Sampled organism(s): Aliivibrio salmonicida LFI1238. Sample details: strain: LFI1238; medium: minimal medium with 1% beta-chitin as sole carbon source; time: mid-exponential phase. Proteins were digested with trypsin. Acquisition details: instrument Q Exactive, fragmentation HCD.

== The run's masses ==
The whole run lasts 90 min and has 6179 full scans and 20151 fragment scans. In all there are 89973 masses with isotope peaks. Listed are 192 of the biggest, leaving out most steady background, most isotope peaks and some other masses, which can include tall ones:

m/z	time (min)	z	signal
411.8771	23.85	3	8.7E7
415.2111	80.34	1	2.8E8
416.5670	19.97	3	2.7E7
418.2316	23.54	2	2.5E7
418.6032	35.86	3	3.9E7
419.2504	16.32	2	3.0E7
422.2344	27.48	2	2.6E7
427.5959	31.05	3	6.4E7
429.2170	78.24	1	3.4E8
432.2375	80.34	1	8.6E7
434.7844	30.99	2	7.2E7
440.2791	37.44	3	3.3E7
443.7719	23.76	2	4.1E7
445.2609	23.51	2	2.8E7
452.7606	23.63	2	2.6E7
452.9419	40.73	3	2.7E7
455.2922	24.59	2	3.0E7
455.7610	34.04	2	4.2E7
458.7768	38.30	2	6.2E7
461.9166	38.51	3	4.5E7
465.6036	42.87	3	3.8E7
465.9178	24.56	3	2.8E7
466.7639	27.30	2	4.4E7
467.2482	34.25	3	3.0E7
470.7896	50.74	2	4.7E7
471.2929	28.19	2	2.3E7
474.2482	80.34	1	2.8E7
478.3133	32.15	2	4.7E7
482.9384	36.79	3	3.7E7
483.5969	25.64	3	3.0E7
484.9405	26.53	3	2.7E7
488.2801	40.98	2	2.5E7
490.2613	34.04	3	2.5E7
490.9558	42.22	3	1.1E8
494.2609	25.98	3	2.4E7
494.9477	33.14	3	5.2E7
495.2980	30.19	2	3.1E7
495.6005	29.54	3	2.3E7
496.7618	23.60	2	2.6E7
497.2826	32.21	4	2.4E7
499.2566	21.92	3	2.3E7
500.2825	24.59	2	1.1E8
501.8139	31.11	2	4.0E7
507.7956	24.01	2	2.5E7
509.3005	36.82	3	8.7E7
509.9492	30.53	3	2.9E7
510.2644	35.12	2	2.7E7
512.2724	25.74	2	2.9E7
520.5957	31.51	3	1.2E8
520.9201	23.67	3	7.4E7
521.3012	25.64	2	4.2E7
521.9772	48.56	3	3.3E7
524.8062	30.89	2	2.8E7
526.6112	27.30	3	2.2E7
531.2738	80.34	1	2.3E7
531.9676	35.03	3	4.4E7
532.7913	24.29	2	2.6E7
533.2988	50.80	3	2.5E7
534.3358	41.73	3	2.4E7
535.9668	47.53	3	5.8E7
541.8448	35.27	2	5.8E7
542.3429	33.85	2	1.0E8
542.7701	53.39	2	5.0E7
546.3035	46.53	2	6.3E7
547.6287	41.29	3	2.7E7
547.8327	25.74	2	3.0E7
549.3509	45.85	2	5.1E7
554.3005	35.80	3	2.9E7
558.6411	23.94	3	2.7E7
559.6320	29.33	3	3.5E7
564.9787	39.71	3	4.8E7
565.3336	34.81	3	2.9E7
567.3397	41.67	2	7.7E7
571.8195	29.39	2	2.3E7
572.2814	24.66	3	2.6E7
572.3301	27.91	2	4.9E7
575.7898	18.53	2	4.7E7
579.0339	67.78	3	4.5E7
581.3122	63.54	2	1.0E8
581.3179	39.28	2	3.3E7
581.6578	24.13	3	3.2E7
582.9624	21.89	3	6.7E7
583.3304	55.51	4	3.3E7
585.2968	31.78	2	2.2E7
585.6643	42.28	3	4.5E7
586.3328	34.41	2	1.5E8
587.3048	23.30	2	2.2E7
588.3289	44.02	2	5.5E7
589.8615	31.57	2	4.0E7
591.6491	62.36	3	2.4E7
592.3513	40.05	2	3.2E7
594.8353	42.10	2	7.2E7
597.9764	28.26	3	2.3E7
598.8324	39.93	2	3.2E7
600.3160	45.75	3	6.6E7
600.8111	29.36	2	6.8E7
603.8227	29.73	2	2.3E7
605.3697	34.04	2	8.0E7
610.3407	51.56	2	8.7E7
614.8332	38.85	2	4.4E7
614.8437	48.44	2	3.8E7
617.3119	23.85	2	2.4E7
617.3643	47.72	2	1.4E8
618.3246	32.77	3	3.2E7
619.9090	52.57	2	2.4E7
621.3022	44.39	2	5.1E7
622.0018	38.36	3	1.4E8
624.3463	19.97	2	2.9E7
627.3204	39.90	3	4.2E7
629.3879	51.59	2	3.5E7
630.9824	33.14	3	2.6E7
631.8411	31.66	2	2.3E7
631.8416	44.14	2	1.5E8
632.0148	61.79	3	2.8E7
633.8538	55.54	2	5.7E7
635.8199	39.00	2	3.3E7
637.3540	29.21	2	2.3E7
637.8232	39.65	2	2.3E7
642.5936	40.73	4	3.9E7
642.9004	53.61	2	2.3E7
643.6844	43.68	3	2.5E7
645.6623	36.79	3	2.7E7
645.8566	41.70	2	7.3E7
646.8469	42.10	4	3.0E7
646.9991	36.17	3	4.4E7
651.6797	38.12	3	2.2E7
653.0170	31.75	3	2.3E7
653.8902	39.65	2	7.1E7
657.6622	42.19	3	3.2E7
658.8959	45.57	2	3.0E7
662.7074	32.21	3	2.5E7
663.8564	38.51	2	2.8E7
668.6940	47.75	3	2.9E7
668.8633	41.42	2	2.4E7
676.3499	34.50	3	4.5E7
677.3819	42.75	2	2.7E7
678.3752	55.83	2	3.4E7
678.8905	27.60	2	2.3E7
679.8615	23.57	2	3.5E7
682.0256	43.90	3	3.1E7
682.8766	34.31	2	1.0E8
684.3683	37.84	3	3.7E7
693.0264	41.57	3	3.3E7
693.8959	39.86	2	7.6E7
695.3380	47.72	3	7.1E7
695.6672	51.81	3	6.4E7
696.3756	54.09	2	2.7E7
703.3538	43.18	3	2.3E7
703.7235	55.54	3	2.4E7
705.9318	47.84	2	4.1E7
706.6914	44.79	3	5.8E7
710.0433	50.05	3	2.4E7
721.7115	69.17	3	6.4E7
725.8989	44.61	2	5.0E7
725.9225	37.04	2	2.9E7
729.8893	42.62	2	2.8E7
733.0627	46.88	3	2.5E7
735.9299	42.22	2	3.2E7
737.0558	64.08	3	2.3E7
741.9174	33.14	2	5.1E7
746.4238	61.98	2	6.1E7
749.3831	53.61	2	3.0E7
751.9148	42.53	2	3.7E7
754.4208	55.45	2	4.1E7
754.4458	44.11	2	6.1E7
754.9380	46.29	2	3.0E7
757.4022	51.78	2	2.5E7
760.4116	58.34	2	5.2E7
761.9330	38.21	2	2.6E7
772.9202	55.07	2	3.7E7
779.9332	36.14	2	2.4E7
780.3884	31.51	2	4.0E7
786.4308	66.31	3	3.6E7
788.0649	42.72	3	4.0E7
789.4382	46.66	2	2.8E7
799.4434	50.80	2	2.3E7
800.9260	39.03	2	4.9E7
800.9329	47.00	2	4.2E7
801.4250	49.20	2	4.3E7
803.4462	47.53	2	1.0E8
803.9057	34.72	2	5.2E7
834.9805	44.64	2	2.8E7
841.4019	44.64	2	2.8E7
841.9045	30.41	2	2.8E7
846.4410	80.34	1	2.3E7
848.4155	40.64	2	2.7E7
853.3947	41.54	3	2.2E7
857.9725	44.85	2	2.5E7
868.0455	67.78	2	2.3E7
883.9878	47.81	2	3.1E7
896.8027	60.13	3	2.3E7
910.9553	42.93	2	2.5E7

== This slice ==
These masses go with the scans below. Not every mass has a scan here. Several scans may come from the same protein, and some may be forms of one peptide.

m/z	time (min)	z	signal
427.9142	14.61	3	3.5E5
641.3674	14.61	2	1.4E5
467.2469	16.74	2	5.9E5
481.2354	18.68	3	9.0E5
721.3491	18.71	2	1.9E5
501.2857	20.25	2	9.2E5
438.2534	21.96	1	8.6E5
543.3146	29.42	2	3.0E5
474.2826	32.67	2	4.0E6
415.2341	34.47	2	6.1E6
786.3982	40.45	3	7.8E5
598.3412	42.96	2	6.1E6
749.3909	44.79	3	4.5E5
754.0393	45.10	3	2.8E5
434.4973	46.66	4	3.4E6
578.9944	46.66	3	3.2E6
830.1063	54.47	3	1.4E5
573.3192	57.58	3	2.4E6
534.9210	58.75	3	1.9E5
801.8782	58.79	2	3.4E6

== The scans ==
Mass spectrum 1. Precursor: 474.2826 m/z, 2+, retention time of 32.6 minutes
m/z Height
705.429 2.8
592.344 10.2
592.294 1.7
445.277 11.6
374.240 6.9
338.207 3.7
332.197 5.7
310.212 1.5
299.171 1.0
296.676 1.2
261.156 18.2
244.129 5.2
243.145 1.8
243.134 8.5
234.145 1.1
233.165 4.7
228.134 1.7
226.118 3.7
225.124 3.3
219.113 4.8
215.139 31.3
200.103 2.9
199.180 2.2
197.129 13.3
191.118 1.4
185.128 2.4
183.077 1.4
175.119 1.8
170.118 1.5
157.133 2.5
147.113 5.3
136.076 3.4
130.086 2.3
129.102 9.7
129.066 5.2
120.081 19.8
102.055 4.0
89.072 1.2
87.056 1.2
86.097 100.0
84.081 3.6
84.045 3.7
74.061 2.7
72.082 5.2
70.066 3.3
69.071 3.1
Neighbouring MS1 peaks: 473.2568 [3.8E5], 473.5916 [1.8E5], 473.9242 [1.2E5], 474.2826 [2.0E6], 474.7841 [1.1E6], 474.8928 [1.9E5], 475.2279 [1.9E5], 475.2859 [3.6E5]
Ions assigned: 147.113 -> y1 +K; 261.156 -> y2 +N; 374.240 -> y3 +I; 445.277 -> y4 +A; 592.344 -> y5 +F; 296.676 -> y5^2+; 705.429 -> y6 +I; 243.134 -> b2 +EI; 129.102 -> y1-H2O; 130.086 -> y1-NH3; 243.145 -> y2-H2O; 244.129 -> y2-NH3; 225.124 -> b2-H2O; 338.207 -> b3-H2O; 102.055 -> a1; 215.139 -> a2; 157.133 -> internal-AI-CO; 185.128 -> internal-AI; 191.118 -> internal-FA-CO; 219.113 -> internal-FA; 228.134 -> internal-IN; 299.171 -> internal-AIN; 332.197 -> internal-IFA; 84.045 -> E-H2O immonium; 84.081 -> K-NH3 immonium; 86.097 -> L/I immonium; 87.056 -> N immonium; 120.081 -> F immonium
Possible identities:
1. EIIFAINK (confidence 0.99)

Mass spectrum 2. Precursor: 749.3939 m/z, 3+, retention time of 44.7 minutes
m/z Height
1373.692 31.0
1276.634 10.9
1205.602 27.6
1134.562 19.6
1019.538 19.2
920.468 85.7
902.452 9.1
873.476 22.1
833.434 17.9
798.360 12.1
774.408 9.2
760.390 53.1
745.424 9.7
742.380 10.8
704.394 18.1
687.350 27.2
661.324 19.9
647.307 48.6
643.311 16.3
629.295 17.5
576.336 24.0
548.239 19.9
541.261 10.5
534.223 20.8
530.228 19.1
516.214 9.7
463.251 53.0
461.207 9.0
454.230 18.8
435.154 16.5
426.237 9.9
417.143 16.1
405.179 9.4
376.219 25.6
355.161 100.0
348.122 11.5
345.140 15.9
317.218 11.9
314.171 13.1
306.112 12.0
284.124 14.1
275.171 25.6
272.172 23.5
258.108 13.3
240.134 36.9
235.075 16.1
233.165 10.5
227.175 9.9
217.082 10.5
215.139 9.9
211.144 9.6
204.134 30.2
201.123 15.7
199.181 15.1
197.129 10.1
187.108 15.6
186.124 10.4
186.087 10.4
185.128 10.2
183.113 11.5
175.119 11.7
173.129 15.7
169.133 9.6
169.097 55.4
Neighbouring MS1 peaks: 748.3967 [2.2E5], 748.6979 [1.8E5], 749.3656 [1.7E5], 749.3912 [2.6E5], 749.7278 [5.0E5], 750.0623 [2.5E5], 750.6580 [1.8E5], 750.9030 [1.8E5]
Ions assigned: 204.134 -> y2 +GK; 275.171 -> y3 +A; 376.219 -> y4 +T; 463.251 -> y5 +S; 576.336 -> y6 +I; 704.394 -> y7 +Q; 833.434 -> y8 +E; 920.468 -> y9 +S; 1019.538 -> y10 +V; 1134.562 -> y11 +D; 1205.602 -> y12 +A; 1276.634 -> y13 +A; 1373.692 -> y14 +P; 687.350 -> y14^2+; 187.108 -> b2 +VS; 405.179 -> b4 +M[Oxidation]A; 534.223 -> b5 +E; 647.307 -> b6 +I; 760.390 -> b7 +I; 873.476 -> b8 +I; 186.124 -> y2-H2O; 902.452 -> y9-H2O; 169.097 -> b2-H2O; 516.214 -> b5-H2O; 629.295 -> b6-H2O; 742.380 -> b7-H2O; 173.129 -> internal-IS-CO; 183.113 -> internal-IS-H2O; 199.181 -> internal-II-CO; 201.123 -> internal-IS; 211.144 -> internal-IP; 217.082 -> internal-SE; 227.175 -> internal-II; 235.075 -> internal-SM[Oxidation]; 240.134 -> internal-PAA; 258.108 -> internal-EQ; 306.112 -> internal-SM[Oxidation]A; 314.171 -> internal-AEI; 345.140 -> internal-SEQ; 348.122 -> internal-M[Oxidation]AE; 355.161 -> internal-PAAD; 435.154 -> internal-SM[Oxidation]AE; 454.230 -> internal-PAADV; 461.207 -> internal-M[Oxidation]AEI; 541.261 -> internal-PAADVS
Possible identities:
1. VSM[Oxidation]AEIIIPAADVSEQISTAGK (confidence 0.99)

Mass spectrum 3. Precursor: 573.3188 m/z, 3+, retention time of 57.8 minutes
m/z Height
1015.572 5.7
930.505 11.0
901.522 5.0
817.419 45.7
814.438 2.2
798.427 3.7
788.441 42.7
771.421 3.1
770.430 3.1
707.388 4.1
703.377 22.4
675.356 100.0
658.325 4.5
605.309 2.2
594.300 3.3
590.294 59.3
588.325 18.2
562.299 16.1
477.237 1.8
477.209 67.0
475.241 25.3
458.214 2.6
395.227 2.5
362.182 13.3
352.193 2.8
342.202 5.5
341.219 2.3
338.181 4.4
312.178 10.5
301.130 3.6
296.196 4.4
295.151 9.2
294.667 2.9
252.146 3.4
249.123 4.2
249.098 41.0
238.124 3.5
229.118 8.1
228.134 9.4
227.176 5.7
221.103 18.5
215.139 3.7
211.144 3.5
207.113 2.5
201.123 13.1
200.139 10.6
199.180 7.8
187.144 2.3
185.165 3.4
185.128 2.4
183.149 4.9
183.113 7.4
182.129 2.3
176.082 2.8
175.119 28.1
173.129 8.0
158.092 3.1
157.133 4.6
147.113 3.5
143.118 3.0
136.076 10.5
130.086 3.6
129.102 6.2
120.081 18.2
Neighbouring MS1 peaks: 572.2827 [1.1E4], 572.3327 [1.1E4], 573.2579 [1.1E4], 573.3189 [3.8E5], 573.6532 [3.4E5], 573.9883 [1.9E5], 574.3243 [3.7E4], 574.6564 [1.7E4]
Ions assigned: 175.119 -> y1 +R; 312.178 -> y2 +H; 475.241 -> y3 +Y; 238.124 -> y3^2+; 588.325 -> y4 +L; 294.667 -> y4^2+; 675.356 -> y5 +S; 338.181 -> y5^2+; 788.441 -> y6 +L; 901.522 -> y7 +I; 1015.572 -> y8 +N; 249.098 -> b2 +[Gln->pyro-Glu]-QH; 362.182 -> b3 +L; 477.209 -> b4 +D; 590.294 -> b5 +L; 703.377 -> b6 +L; 352.193 -> b6^2+; 817.419 -> b7 +N; 930.505 -> b8 +I; 158.092 -> y1-NH3; 295.151 -> y2-NH3; 458.214 -> y3-NH3; 658.325 -> y5-NH3; 770.430 -> y6-H2O; 771.421 -> y6-NH3; 221.103 -> a2; 562.299 -> a5; 173.129 -> internal-LS-CO; 183.113 -> internal-LS-H2O; 199.180 -> internal-LL-CO; 200.139 -> internal-LN-CO; 201.123 -> internal-LS; 227.176 -> internal-LL; 228.134 -> internal-LN; 229.118 -> internal-LD; 301.130 -> internal-YH; 341.219 -> internal-LLN; 342.202 -> internal-LDL; 136.076 -> Y immonium
Possible identities:
1. [Gln->pyro-Glu]-QHLDLLNILSLYHR (confidence 0.99)

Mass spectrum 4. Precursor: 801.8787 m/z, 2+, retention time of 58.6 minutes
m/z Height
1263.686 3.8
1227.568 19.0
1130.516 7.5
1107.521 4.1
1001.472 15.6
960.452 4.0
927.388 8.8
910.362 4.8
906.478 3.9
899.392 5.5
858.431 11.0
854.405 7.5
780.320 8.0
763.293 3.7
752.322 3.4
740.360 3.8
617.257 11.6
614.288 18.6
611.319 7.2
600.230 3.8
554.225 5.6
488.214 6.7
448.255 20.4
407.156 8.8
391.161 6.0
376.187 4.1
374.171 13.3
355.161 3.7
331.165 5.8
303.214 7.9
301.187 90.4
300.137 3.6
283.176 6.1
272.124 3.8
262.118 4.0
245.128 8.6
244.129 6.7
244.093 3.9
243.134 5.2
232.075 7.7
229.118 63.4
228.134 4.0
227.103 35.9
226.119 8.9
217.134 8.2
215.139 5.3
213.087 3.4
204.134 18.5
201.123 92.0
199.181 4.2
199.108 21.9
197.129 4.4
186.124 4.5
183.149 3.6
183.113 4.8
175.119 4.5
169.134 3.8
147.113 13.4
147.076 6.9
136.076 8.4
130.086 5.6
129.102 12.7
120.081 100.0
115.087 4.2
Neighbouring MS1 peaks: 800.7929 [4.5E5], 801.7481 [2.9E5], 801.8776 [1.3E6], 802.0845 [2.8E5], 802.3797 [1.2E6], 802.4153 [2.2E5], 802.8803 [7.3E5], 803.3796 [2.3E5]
Ions assigned: 147.113 -> y1 +K; 204.134 -> y2 +G; 301.187 -> y3 +P; 448.255 -> y4 +F; 611.319 -> y5 +Y; 740.360 -> y6 +E; 854.405 -> y7 +N; 1001.472 -> y8 +F; 1130.516 -> y9 +E; 1227.568 -> y10 +P; 614.288 -> y10^2+; 229.118 -> b2 +DL; 376.187 -> b3 +F; 129.102 -> y1-H2O; 130.086 -> y1-NH3; 186.124 -> y2-H2O; 283.176 -> y3-H2O; 201.123 -> a2; 199.108 -> internal-PE-CO; 217.134 -> internal-FP-CO; 227.103 -> internal-PE; 244.093 -> internal-NE; 245.128 -> internal-FP; 262.118 -> internal-FN; 374.171 -> internal-FPE; 391.161 -> internal-EFN; 407.156 -> internal-NEY; 488.214 -> internal-PEFN; 554.225 -> internal-FNEY; 617.257 -> internal-PEFNE; 780.320 -> internal-PEFNEY; 120.081 -> F immonium; 136.076 -> Y immonium
Possible identities:
1. DLFPEFNEYFPGK (confidence 0.99)

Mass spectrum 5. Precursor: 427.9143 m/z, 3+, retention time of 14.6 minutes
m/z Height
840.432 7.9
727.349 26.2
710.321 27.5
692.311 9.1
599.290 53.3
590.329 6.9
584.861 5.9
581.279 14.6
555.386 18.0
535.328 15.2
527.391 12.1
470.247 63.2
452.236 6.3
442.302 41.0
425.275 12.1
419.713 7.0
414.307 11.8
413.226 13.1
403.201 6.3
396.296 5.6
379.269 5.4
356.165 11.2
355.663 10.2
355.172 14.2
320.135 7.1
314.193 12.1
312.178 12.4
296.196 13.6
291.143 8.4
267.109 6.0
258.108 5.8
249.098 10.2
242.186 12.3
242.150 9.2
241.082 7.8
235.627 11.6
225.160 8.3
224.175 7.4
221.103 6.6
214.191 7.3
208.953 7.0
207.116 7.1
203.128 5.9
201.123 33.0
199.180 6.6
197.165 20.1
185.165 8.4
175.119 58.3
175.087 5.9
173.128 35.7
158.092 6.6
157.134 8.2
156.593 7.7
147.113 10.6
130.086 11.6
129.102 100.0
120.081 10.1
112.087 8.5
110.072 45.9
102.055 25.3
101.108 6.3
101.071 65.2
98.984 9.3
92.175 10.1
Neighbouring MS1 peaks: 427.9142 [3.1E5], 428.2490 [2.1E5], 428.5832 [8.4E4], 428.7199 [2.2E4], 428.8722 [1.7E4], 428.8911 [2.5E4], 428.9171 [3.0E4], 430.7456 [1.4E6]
Ions assigned: 175.119 -> y1 +R; 312.178 -> y2 +H; 156.593 -> y2^2+; 413.226 -> y3 +T; 207.116 -> y3^2+; 470.247 -> y4 +G; 235.627 -> y4^2+; 599.290 -> y5 +E; 727.349 -> y6 +Q; 840.432 -> y7 +I; 242.186 -> b2 +KL; 442.302 -> b4 +SI; 555.386 -> b5 +I; 158.092 -> y1-NH3; 452.236 -> y4-H2O; 581.279 -> y5-H2O; 291.143 -> y5-H2O^2+; 710.321 -> y6-NH3; 355.172 -> y6-H2O^2+; 355.663 -> y6-NH3^2+; 224.175 -> b2-H2O; 225.160 -> b2-NH3; 425.275 -> b4-NH3; 101.108 -> a1; 214.191 -> a2; 414.307 -> a4; 527.391 -> a5; 173.128 -> internal-LS-CO; 201.123 -> internal-LS; 242.150 -> internal-IQ; 258.108 -> internal-QE; 101.071 -> Q immonium; 102.055 -> E immonium; 110.072 -> H immonium; 112.087 -> R-NH3 immonium
Possible identities:
1. KLSIIQEGTHR (confidence 0.99)

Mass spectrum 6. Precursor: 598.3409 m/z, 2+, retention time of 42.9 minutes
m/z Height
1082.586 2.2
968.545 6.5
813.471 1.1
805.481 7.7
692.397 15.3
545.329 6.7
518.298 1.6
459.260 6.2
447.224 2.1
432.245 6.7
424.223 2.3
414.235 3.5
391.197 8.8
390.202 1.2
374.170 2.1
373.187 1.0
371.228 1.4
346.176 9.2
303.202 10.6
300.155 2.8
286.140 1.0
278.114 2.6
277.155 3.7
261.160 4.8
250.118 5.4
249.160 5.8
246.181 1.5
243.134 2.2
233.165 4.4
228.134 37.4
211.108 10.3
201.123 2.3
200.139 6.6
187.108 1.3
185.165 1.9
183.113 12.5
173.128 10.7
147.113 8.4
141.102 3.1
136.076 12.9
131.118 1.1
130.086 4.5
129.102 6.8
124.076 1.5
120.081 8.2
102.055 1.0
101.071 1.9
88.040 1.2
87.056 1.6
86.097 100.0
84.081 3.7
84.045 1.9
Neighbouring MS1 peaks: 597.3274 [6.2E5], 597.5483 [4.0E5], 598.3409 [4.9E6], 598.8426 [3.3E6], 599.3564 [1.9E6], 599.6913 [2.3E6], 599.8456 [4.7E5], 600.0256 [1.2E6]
Ions assigned: 147.113 -> y1 +K; 246.181 -> y2 +V; 303.202 -> y3 +G; 432.245 -> y4 +E; 545.329 -> y5 +L; 692.397 -> y6 +F; 805.481 -> y7 +L; 968.545 -> y8 +Y; 1082.586 -> y9 +N; 228.134 -> b2 +IN; 391.197 -> b3 +Y; 129.102 -> y1-H2O; 130.086 -> y1-NH3; 414.235 -> y4-H2O; 211.108 -> b2-NH3; 373.187 -> b3-H2O; 374.170 -> b3-NH3; 200.139 -> a2; 233.165 -> internal-LF-CO; 243.134 -> internal-LE; 249.160 -> internal-YL-CO; 250.118 -> internal-NY-CO; 261.160 -> internal-LF; 277.155 -> internal-YL; 278.114 -> internal-NY; 286.140 -> internal-EGV; 300.155 -> internal-LEG; 390.202 -> internal-FLE; 424.223 -> internal-YLF; 447.224 -> internal-FLEG; 84.045 -> E-H2O immonium; 84.081 -> K-NH3 immonium; 86.097 -> L/I immonium; 87.056 -> N immonium; 102.055 -> E immonium; 120.081 -> F immonium; 136.076 -> Y immonium
Possible identities:
1. INYLFLEGVK (confidence 0.99)

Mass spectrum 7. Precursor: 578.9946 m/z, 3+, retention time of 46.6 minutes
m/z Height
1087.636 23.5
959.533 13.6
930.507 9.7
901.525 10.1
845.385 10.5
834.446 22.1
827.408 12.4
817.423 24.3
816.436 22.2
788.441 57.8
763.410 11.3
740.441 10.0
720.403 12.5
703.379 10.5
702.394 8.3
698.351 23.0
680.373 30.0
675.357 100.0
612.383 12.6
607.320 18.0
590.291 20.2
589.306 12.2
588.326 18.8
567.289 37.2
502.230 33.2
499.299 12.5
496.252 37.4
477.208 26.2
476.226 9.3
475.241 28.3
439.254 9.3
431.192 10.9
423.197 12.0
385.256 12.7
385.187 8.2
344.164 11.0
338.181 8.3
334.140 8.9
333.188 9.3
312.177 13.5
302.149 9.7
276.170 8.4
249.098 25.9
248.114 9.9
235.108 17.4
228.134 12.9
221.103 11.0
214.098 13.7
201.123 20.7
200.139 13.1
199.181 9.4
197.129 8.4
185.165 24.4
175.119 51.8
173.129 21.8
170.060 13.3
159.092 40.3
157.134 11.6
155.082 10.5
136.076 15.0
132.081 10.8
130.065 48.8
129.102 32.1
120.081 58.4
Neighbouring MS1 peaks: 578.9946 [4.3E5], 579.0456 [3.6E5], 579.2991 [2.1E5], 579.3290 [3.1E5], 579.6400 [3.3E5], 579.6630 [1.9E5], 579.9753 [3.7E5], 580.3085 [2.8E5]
Compared with scan 3, this peptide measures about 17.03 Da heavier. Recurring here: scan 3's y1, y2, y3, y4, y5, y5^2+, y6 and y7. Shifted by that mass: that scan's b5 to 607.320, b6 to 720.403, b7 to 834.446.
Ions assigned: 175.119 -> y1 +R; 312.177 -> y2 +H; 475.241 -> y3 +Y; 588.326 -> y4 +L; 675.357 -> y5 +S; 338.181 -> y5^2+; 788.441 -> y6 +L; 901.525 -> y7 +I; 607.320 -> b5; 720.403 -> b6 +L; 834.446 -> b7 +N; 248.114 -> b2-H2O; 249.098 -> b2-NH3; 476.226 -> b4-H2O; 477.208 -> b4-NH3; 589.306 -> b5-H2O; 590.291 -> b5-NH3; 702.394 -> b6-H2O; 703.379 -> b6-NH3; 816.436 -> b7-H2O; 817.423 -> b7-NH3; 930.507 -> b8-NH3; 173.129 -> internal-LS-CO; 200.139 -> internal-LN-CO; 201.123 -> internal-LS; 228.134 -> internal-LN; 136.076 -> Y immonium
Possible identities:
1. QHLDLLNILSLYHR (confidence 0.99)
Likely interfering peptide: LVPGFEAPVM[Oxidation]LAYSAR, 3+, precursor 579.64. Ions: 333.188 -> y3; 496.252 -> y4; 567.289 -> y5; 680.373 -> y6; 827.408 -> y7

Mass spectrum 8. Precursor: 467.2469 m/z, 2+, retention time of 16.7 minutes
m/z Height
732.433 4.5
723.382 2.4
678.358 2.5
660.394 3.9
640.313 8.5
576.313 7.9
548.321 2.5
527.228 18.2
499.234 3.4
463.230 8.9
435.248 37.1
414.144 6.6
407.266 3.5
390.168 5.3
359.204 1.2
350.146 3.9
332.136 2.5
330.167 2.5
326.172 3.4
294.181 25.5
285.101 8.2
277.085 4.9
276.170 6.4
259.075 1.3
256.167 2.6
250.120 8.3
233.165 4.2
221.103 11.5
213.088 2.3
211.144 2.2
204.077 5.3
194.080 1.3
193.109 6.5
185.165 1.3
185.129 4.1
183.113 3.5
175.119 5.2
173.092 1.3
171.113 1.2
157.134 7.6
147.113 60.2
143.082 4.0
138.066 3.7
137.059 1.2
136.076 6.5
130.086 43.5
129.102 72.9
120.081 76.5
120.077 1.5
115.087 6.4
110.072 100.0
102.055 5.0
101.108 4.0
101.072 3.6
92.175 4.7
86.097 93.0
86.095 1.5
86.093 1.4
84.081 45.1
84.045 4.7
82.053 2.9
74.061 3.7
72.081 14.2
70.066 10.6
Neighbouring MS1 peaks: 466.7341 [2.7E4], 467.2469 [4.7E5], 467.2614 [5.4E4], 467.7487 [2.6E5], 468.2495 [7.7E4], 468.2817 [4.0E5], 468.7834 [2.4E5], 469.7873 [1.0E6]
Ions assigned: 147.113 -> y1 +K; 294.181 -> y2 +F; 407.266 -> y3 +I; 285.101 -> b2 +HM[Oxidation]; 414.144 -> b3 +E; 527.228 -> b4 +I; 640.313 -> b5 +I; 129.102 -> y1-H2O; 130.086 -> y1-NH3; 276.170 -> y2-H2O; 732.433 -> y6-CH4SO; 221.103 -> b2-CH4SO; 350.146 -> b3-CH4SO; 463.230 -> b4-CH4SO; 576.313 -> b5-CH4SO; 723.382 -> b6-CH4SO; 499.234 -> a4; 435.248 -> p-CH4SO^2+; 259.075 -> internal-M[Oxidation]E-H2O; 277.085 -> internal-M[Oxidation]E; 390.168 -> internal-M[Oxidation]EI; 84.045 -> E-H2O immonium; 84.081 -> K-NH3 immonium; 86.097 -> L/I immonium; 101.108 -> K immonium; 102.055 -> E immonium; 110.072 -> H immonium; 120.081 -> F immonium
Possible identities:
1. HM[Oxidation]EIIFK (confidence 0.99)

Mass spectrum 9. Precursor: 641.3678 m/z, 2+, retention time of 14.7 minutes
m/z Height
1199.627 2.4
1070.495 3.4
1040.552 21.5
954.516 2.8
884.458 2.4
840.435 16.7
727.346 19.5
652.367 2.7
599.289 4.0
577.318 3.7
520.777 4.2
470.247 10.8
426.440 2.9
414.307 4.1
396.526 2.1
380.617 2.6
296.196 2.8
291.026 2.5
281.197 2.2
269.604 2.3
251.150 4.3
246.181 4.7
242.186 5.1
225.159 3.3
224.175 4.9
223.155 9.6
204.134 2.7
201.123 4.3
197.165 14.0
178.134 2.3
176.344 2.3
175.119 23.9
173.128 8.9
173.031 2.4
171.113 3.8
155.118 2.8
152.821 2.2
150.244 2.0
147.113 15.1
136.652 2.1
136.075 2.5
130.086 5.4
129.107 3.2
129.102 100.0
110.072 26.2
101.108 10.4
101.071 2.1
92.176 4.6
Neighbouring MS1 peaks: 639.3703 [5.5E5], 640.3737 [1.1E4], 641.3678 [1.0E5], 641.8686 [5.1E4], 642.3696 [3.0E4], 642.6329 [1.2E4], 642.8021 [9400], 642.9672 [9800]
Same neutral mass as scan 5, at another charge and at about the same time. Shared peaks include scan 5's b2, y1, y4, y5, y6 and y7.
Ions assigned: 175.119 -> y1 +R; 470.247 -> y4 +GTH; 599.289 -> y5 +E; 727.346 -> y6 +Q; 840.435 -> y7 +I; 1040.552 -> y9 +SI; 520.777 -> y9^2+; 577.318 -> y10^2+ +L; 242.186 -> b2 +KL; 224.175 -> b2-H2O; 225.159 -> b2-NH3; 101.108 -> a1; 101.071 -> Q immonium; 110.072 -> H immonium
Possible identities:
1. KLSIIQEGTHR (confidence 0.99)

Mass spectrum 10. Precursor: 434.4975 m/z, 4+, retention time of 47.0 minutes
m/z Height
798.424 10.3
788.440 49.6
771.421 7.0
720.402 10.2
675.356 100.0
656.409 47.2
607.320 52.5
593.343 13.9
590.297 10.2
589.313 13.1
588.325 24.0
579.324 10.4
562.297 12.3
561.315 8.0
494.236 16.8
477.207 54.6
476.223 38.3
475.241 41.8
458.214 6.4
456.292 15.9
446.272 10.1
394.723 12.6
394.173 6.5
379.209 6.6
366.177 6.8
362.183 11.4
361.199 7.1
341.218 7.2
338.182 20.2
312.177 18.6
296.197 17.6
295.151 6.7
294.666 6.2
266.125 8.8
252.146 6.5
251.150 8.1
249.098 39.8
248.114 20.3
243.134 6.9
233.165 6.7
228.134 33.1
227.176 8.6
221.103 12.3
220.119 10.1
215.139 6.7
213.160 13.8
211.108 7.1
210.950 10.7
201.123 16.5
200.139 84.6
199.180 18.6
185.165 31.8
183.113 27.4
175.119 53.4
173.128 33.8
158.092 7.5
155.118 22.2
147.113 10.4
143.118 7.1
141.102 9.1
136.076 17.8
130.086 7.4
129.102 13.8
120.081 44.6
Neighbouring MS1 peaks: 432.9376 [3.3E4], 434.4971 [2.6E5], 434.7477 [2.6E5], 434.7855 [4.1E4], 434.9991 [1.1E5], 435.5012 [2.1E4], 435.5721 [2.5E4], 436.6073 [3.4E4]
The same neutral mass as scan 7, at another charge and at about the same time. Shared peaks include scan 7's b6, y1, y2, y3, y4, y5, y5^2+ and y6.
Ions assigned: 175.119 -> y1 +R; 312.177 -> y2 +H; 475.241 -> y3 +Y; 588.325 -> y4 +L; 294.666 -> y4^2+; 675.356 -> y5 +S; 338.182 -> y5^2+; 788.440 -> y6 +L; 394.723 -> y6^2+; 266.125 -> b2 +QH; 379.209 -> b3 +L; 494.236 -> b4 +D; 607.320 -> b5 +L; 720.402 -> b6 +L; 158.092 -> y1-NH3; 295.151 -> y2-NH3; 458.214 -> y3-NH3; 771.421 -> y6-NH3; 248.114 -> b2-H2O; 249.098 -> b2-NH3; 361.199 -> b3-H2O; 362.183 -> b3-NH3; 476.223 -> b4-H2O; 477.207 -> b4-NH3; 589.313 -> b5-H2O; 590.297 -> b5-NH3; 579.324 -> a5; 173.128 -> internal-LS-CO; 183.113 -> internal-LS-H2O; 199.180 -> internal-LL-CO; 200.139 -> internal-LN-CO; 201.123 -> internal-LS; 227.176 -> internal-LL; 228.134 -> internal-LN; 251.150 -> internal-HL; 341.218 -> internal-LLN; 366.177 -> internal-HLD; 136.076 -> Y immonium
Possible identities:
1. QHLDLLNILSLYHR (confidence 0.99)

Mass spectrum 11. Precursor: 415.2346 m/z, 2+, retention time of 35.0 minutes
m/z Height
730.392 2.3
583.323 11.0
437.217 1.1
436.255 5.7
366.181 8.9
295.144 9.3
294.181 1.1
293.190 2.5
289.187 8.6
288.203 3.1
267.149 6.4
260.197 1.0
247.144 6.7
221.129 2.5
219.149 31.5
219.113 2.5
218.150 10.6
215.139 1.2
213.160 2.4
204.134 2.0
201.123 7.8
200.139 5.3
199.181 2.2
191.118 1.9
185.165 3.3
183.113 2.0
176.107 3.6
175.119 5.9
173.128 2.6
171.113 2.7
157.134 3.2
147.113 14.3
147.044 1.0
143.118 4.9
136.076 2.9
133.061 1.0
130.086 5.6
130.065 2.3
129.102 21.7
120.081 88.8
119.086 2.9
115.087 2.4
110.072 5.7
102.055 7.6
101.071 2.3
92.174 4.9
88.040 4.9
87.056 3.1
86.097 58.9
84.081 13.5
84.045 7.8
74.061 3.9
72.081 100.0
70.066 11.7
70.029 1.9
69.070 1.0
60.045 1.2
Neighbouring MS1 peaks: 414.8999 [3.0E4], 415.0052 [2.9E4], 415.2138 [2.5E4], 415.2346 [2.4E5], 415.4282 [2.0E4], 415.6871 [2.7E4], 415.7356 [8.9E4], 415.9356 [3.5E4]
Ions assigned: 147.113 -> y1 +K; 218.150 -> y2 +A; 289.187 -> y3 +A; 436.255 -> y4 +F; 583.323 -> y5 +F; 730.392 -> y6 +F; 247.144 -> b2 +VF; 129.102 -> y1-H2O; 130.086 -> y1-NH3; 200.139 -> y2-H2O; 201.123 -> y2-NH3; 219.149 -> a2; 191.118 -> internal-FA-CO; 219.113 -> internal-FA; 267.149 -> internal-FF-CO; 295.144 -> internal-FF; 366.181 -> internal-FFA; 437.217 -> internal-FFAA; 72.081 -> V immonium; 84.081 -> K-NH3 immonium; 120.081 -> F immonium
Possible identities:
1. VFFFAAK (confidence 0.99)

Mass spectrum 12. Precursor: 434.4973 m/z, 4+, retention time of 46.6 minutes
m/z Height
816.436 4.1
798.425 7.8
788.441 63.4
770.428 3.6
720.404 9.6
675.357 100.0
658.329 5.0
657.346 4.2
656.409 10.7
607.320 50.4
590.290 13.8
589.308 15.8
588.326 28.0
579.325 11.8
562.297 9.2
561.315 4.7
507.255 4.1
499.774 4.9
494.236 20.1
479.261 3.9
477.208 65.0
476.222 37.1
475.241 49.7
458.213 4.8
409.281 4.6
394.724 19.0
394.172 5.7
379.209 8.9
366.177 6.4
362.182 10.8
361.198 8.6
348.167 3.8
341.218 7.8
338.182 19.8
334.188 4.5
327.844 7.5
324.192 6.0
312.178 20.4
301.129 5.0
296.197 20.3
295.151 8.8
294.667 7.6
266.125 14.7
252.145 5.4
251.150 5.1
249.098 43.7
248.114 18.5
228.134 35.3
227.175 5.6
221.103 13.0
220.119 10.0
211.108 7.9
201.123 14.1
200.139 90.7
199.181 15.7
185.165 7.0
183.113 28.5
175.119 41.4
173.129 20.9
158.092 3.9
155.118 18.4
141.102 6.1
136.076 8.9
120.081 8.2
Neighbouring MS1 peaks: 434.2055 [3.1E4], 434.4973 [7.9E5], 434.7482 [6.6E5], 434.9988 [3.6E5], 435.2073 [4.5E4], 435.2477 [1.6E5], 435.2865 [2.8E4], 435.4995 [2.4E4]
The same precursor as scan 10 and at about the same time. Shared peaks include scan 10's y2, y3, y4, y4^2+, y5, y5^2+, y6 and y6^2+.
Ions assigned: 175.119 -> y1 +R; 312.178 -> y2 +H; 475.241 -> y3 +Y; 588.326 -> y4 +L; 294.667 -> y4^2+; 675.357 -> y5 +S; 338.182 -> y5^2+; 788.441 -> y6 +L; 394.724 -> y6^2+; 266.125 -> b2 +QH; 379.209 -> b3 +L; 494.236 -> b4 +D; 607.320 -> b5 +L; 720.404 -> b6 +L; 158.092 -> y1-NH3; 295.151 -> y2-NH3; 458.213 -> y3-NH3; 657.346 -> y5-H2O; 658.329 -> y5-NH3; 770.428 -> y6-H2O; 499.774 -> y8-NH3^2+; 248.114 -> b2-H2O; 249.098 -> b2-NH3; 361.198 -> b3-H2O; 362.182 -> b3-NH3; 476.222 -> b4-H2O; 477.208 -> b4-NH3; 589.308 -> b5-H2O; 590.290 -> b5-NH3; 816.436 -> b7-H2O; 579.325 -> a5; 173.129 -> internal-LS-CO; 183.113 -> internal-LS-H2O; 199.181 -> internal-LL-CO; 200.139 -> internal-LN-CO; 201.123 -> internal-LS; 227.175 -> internal-LL; 228.134 -> internal-LN; 251.150 -> internal-HL; 301.129 -> internal-YH; 341.218 -> internal-LLN; 366.177 -> internal-HLD; 479.261 -> internal-HLDL; 136.076 -> Y immonium
Possible identities:
1. QHLDLLNILSLYHR (confidence 0.99)

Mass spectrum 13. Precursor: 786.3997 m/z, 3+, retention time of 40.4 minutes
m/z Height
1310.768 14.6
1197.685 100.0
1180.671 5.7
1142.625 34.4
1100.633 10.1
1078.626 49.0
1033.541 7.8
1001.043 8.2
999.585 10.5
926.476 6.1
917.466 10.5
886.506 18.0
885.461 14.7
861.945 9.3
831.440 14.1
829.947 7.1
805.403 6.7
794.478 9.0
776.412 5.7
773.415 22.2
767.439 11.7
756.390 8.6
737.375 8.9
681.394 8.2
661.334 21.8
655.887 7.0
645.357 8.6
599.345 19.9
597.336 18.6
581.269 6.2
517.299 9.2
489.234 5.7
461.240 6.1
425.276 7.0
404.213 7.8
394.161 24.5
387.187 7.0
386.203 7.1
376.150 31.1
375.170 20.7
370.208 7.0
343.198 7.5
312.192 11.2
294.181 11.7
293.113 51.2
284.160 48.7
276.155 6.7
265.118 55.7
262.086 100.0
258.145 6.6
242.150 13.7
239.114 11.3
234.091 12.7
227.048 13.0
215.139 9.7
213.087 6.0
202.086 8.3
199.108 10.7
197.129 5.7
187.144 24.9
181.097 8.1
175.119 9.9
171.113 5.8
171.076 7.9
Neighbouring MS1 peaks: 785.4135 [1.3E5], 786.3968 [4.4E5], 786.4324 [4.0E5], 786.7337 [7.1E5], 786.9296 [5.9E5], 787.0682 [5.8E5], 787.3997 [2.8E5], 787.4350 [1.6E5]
Ions assigned: 175.119 -> y1 +R; 661.334 -> y5; 831.440 -> y7 +GI; 1142.625 -> y10 +PTI; 805.403 -> y14^2+; 861.945 -> y15^2+ +L; 293.113 -> b2 +YE; 394.161 -> b3 +T; 597.336 -> y5-CH4SO; 767.439 -> y7-CH4SO; 1078.626 -> y10-CH4SO; 829.947 -> y15-CH4SO^2+; 917.466 -> y16-NH3^2+; 376.150 -> b3-H2O; 489.234 -> b4-H2O; 265.118 -> a2; 294.181 -> internal-PTI-H2O; 312.192 -> internal-PTI; 343.198 -> internal-TIQ
Possible identities:
1. YETIQLNDTHPTIGIPELM[Oxidation]R (confidence 0.90)

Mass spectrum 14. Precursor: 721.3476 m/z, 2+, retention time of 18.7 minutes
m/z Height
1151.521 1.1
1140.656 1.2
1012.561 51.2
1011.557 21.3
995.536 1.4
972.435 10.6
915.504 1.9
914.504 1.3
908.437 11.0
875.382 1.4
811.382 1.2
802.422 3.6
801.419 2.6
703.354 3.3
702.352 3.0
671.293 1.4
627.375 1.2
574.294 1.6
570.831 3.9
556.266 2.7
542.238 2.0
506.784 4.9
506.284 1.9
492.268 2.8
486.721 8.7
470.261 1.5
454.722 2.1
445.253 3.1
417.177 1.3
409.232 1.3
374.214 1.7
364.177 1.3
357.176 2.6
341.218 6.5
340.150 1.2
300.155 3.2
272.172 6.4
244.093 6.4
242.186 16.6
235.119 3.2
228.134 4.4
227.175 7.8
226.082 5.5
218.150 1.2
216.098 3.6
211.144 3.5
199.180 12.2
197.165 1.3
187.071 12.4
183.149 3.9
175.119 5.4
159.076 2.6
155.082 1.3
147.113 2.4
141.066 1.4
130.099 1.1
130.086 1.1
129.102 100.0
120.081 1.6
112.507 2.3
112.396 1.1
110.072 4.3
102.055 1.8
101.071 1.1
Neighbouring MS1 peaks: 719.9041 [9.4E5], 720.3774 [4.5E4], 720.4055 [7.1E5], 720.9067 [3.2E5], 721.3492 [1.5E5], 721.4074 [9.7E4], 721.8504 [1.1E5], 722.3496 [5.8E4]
Ions assigned: 175.119 -> y1 +R; 272.172 -> y2 +P; 409.232 -> y3 +H; 556.266 -> y4 +M[Oxidation]; 671.293 -> y5 +D; 875.382 -> y7 +GF; 972.435 -> y8 +P; 486.721 -> y8^2+; 227.175 -> b2 +IL; 341.218 -> b3 +N; 470.261 -> b4 +E; 492.268 -> y4-CH4SO; 811.382 -> y7-CH4SO; 908.437 -> y8-CH4SO; 454.722 -> y8-CH4SO^2+; 542.238 -> y9-H2O^2+; 1151.521 -> y10-CH4SO; 199.180 -> a2; 102.055 -> E immonium; 110.072 -> H immonium; 120.081 -> F immonium
Possible identities:
1. ILNEPGFDM[Oxidation]HPR (confidence 0.99)
Likely interfering peptide: GELKPLVQEAAQR, 2+, precursor 719.90. Ions: 187.071 -> b2; 300.155 -> b3; 374.214 -> y3; 445.253 -> y4; 574.294 -> y5; 702.352 -> y6; 801.419 -> y7; 914.504 -> y8; 1011.557 -> y9

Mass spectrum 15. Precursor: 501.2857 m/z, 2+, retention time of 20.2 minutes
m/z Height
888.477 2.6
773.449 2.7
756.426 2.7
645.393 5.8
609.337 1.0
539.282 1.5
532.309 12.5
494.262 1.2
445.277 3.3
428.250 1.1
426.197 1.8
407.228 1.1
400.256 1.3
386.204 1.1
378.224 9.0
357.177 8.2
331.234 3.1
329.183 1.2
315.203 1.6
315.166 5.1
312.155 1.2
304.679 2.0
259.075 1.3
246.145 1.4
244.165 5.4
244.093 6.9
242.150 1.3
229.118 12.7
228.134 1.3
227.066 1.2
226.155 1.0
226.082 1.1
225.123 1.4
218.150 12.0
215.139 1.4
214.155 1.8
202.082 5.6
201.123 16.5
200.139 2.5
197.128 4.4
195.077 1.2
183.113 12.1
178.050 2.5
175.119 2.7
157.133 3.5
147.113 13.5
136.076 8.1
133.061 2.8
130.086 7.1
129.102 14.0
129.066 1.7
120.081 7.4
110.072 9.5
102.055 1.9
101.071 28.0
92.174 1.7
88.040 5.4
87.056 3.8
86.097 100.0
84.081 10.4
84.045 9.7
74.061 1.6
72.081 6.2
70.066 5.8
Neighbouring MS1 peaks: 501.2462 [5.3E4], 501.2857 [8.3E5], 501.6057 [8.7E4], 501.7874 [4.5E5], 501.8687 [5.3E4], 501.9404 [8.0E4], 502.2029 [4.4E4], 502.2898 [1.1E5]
Ions assigned: 147.113 -> y1 +K; 218.150 -> y2 +A; 331.234 -> y3 +I; 445.277 -> y4 +N; 532.309 -> y5 +S; 645.393 -> y6 +L; 773.449 -> y7 +Q; 888.477 -> y8 +D; 229.118 -> b2 +LD; 357.177 -> b3 +Q; 129.102 -> y1-H2O; 130.086 -> y1-NH3; 200.139 -> y2-H2O; 428.250 -> y4-NH3; 756.426 -> y7-NH3; 378.224 -> y7-H2O^2+; 539.282 -> b5-H2O; 201.123 -> a2; 329.183 -> a3; 202.082 -> internal-SN; 214.155 -> internal-QL-CO; 228.134 -> internal-NI; 242.150 -> internal-QL; 244.093 -> internal-DQ; 315.166 -> internal-LSN; 386.204 -> internal-SNIA; 84.045 -> Q-NH3 immonium; 84.081 -> K-NH3 immonium; 86.097 -> L/I immonium; 87.056 -> N immonium; 88.040 -> D immonium; 101.071 -> Q immonium
Possible identities:
1. LDQLSNIAK (confidence 0.99)

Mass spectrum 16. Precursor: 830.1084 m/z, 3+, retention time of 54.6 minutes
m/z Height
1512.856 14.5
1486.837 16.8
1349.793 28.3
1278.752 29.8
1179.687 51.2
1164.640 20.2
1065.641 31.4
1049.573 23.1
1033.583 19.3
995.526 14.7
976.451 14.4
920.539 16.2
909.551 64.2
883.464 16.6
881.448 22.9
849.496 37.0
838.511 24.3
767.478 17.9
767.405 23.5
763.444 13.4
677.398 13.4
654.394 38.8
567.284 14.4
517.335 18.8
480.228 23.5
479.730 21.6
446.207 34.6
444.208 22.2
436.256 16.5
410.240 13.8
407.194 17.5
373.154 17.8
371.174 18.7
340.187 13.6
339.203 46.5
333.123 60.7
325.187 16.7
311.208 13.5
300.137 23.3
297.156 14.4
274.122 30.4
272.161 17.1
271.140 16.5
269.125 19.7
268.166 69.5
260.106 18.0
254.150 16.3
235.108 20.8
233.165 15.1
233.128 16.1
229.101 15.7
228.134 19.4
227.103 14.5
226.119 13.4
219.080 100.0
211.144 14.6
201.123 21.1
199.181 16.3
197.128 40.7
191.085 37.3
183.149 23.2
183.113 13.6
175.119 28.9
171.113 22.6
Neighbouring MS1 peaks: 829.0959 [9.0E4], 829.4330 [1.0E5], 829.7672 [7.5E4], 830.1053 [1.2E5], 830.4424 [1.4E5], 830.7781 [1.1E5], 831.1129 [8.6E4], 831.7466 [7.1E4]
Ions assigned: 517.335 -> y5; 654.394 -> y6 +H; 767.478 -> y7 +L; 838.511 -> y8 +A; 909.551 -> y9 +A; 1065.641 -> y11 +GV; 1179.687 -> y12 +N; 1278.752 -> y13 +V; 1349.793 -> y14 +A; 1512.856 -> y15 +Y; 219.080 -> b2 +M[Oxidation]A; 333.123 -> b3 +N; 446.207 -> b4 +L; 976.451 -> b9; 269.125 -> b3-CH4SO; 191.085 -> a2; 228.134 -> internal-GVA; 254.150 -> internal-VTA-H2O; 271.140 -> internal-VNG; 272.161 -> internal-VTA; 407.194 -> internal-TAYA
Possible identities:
1. M[Oxidation]ANLC[Carbamidomethyl]VVTAYAVNGVAALHSALVK (confidence 0.99)

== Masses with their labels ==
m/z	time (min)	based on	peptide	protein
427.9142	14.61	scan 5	KLSIIQEGTHR	malP
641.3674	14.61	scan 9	KLSIIQEGTHR	malP
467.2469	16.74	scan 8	HM[Oxidation]EIIFK	malP
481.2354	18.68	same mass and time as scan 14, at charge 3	ILNEPGFDM[Oxidation]HPR	malP
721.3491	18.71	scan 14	ILNEPGFDM[Oxidation]HPR	malP
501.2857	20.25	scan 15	LDQLSNIAK	malP
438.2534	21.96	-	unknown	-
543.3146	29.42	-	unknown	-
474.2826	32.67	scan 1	EIIFAINK	malP
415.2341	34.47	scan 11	VFFFAAK	malP
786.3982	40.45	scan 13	YETIQLNDTHPTIGIPELM[Oxidation]R	malP
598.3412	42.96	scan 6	INYLFLEGVK	malP
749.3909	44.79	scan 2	VSM[Oxidation]AEIIIPAADVSEQISTAGK	malP
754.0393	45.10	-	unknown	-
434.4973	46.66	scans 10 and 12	QHLDLLNILSLYHR	malP
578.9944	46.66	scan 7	QHLDLLNILSLYHR	malP
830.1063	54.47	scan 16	M[Oxidation]ANLC[Carbamidomethyl]VVTAYAVNGVAALHSALVK	malP
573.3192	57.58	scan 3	[Gln->pyro-Glu]-QHLDLLNILSLYHR	malP
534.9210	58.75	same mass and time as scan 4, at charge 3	DLFPEFNEYFPGK	malP
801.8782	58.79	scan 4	DLFPEFNEYFPGK	malP

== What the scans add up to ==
- Scans 1, 2, 3, 4, 5, 6, 7, 8, 9, 10, 11, 12, 13, 14, 15 and 16: 12 peptides of Alpha-1,4 glucan phosphorylase (malP, B6EQ29). These scans cover residues 316-335, 383-399, 411-421, 425-448, 450-462, 499-507, 560-592, 602-609 and 634-655 of its 817 residues.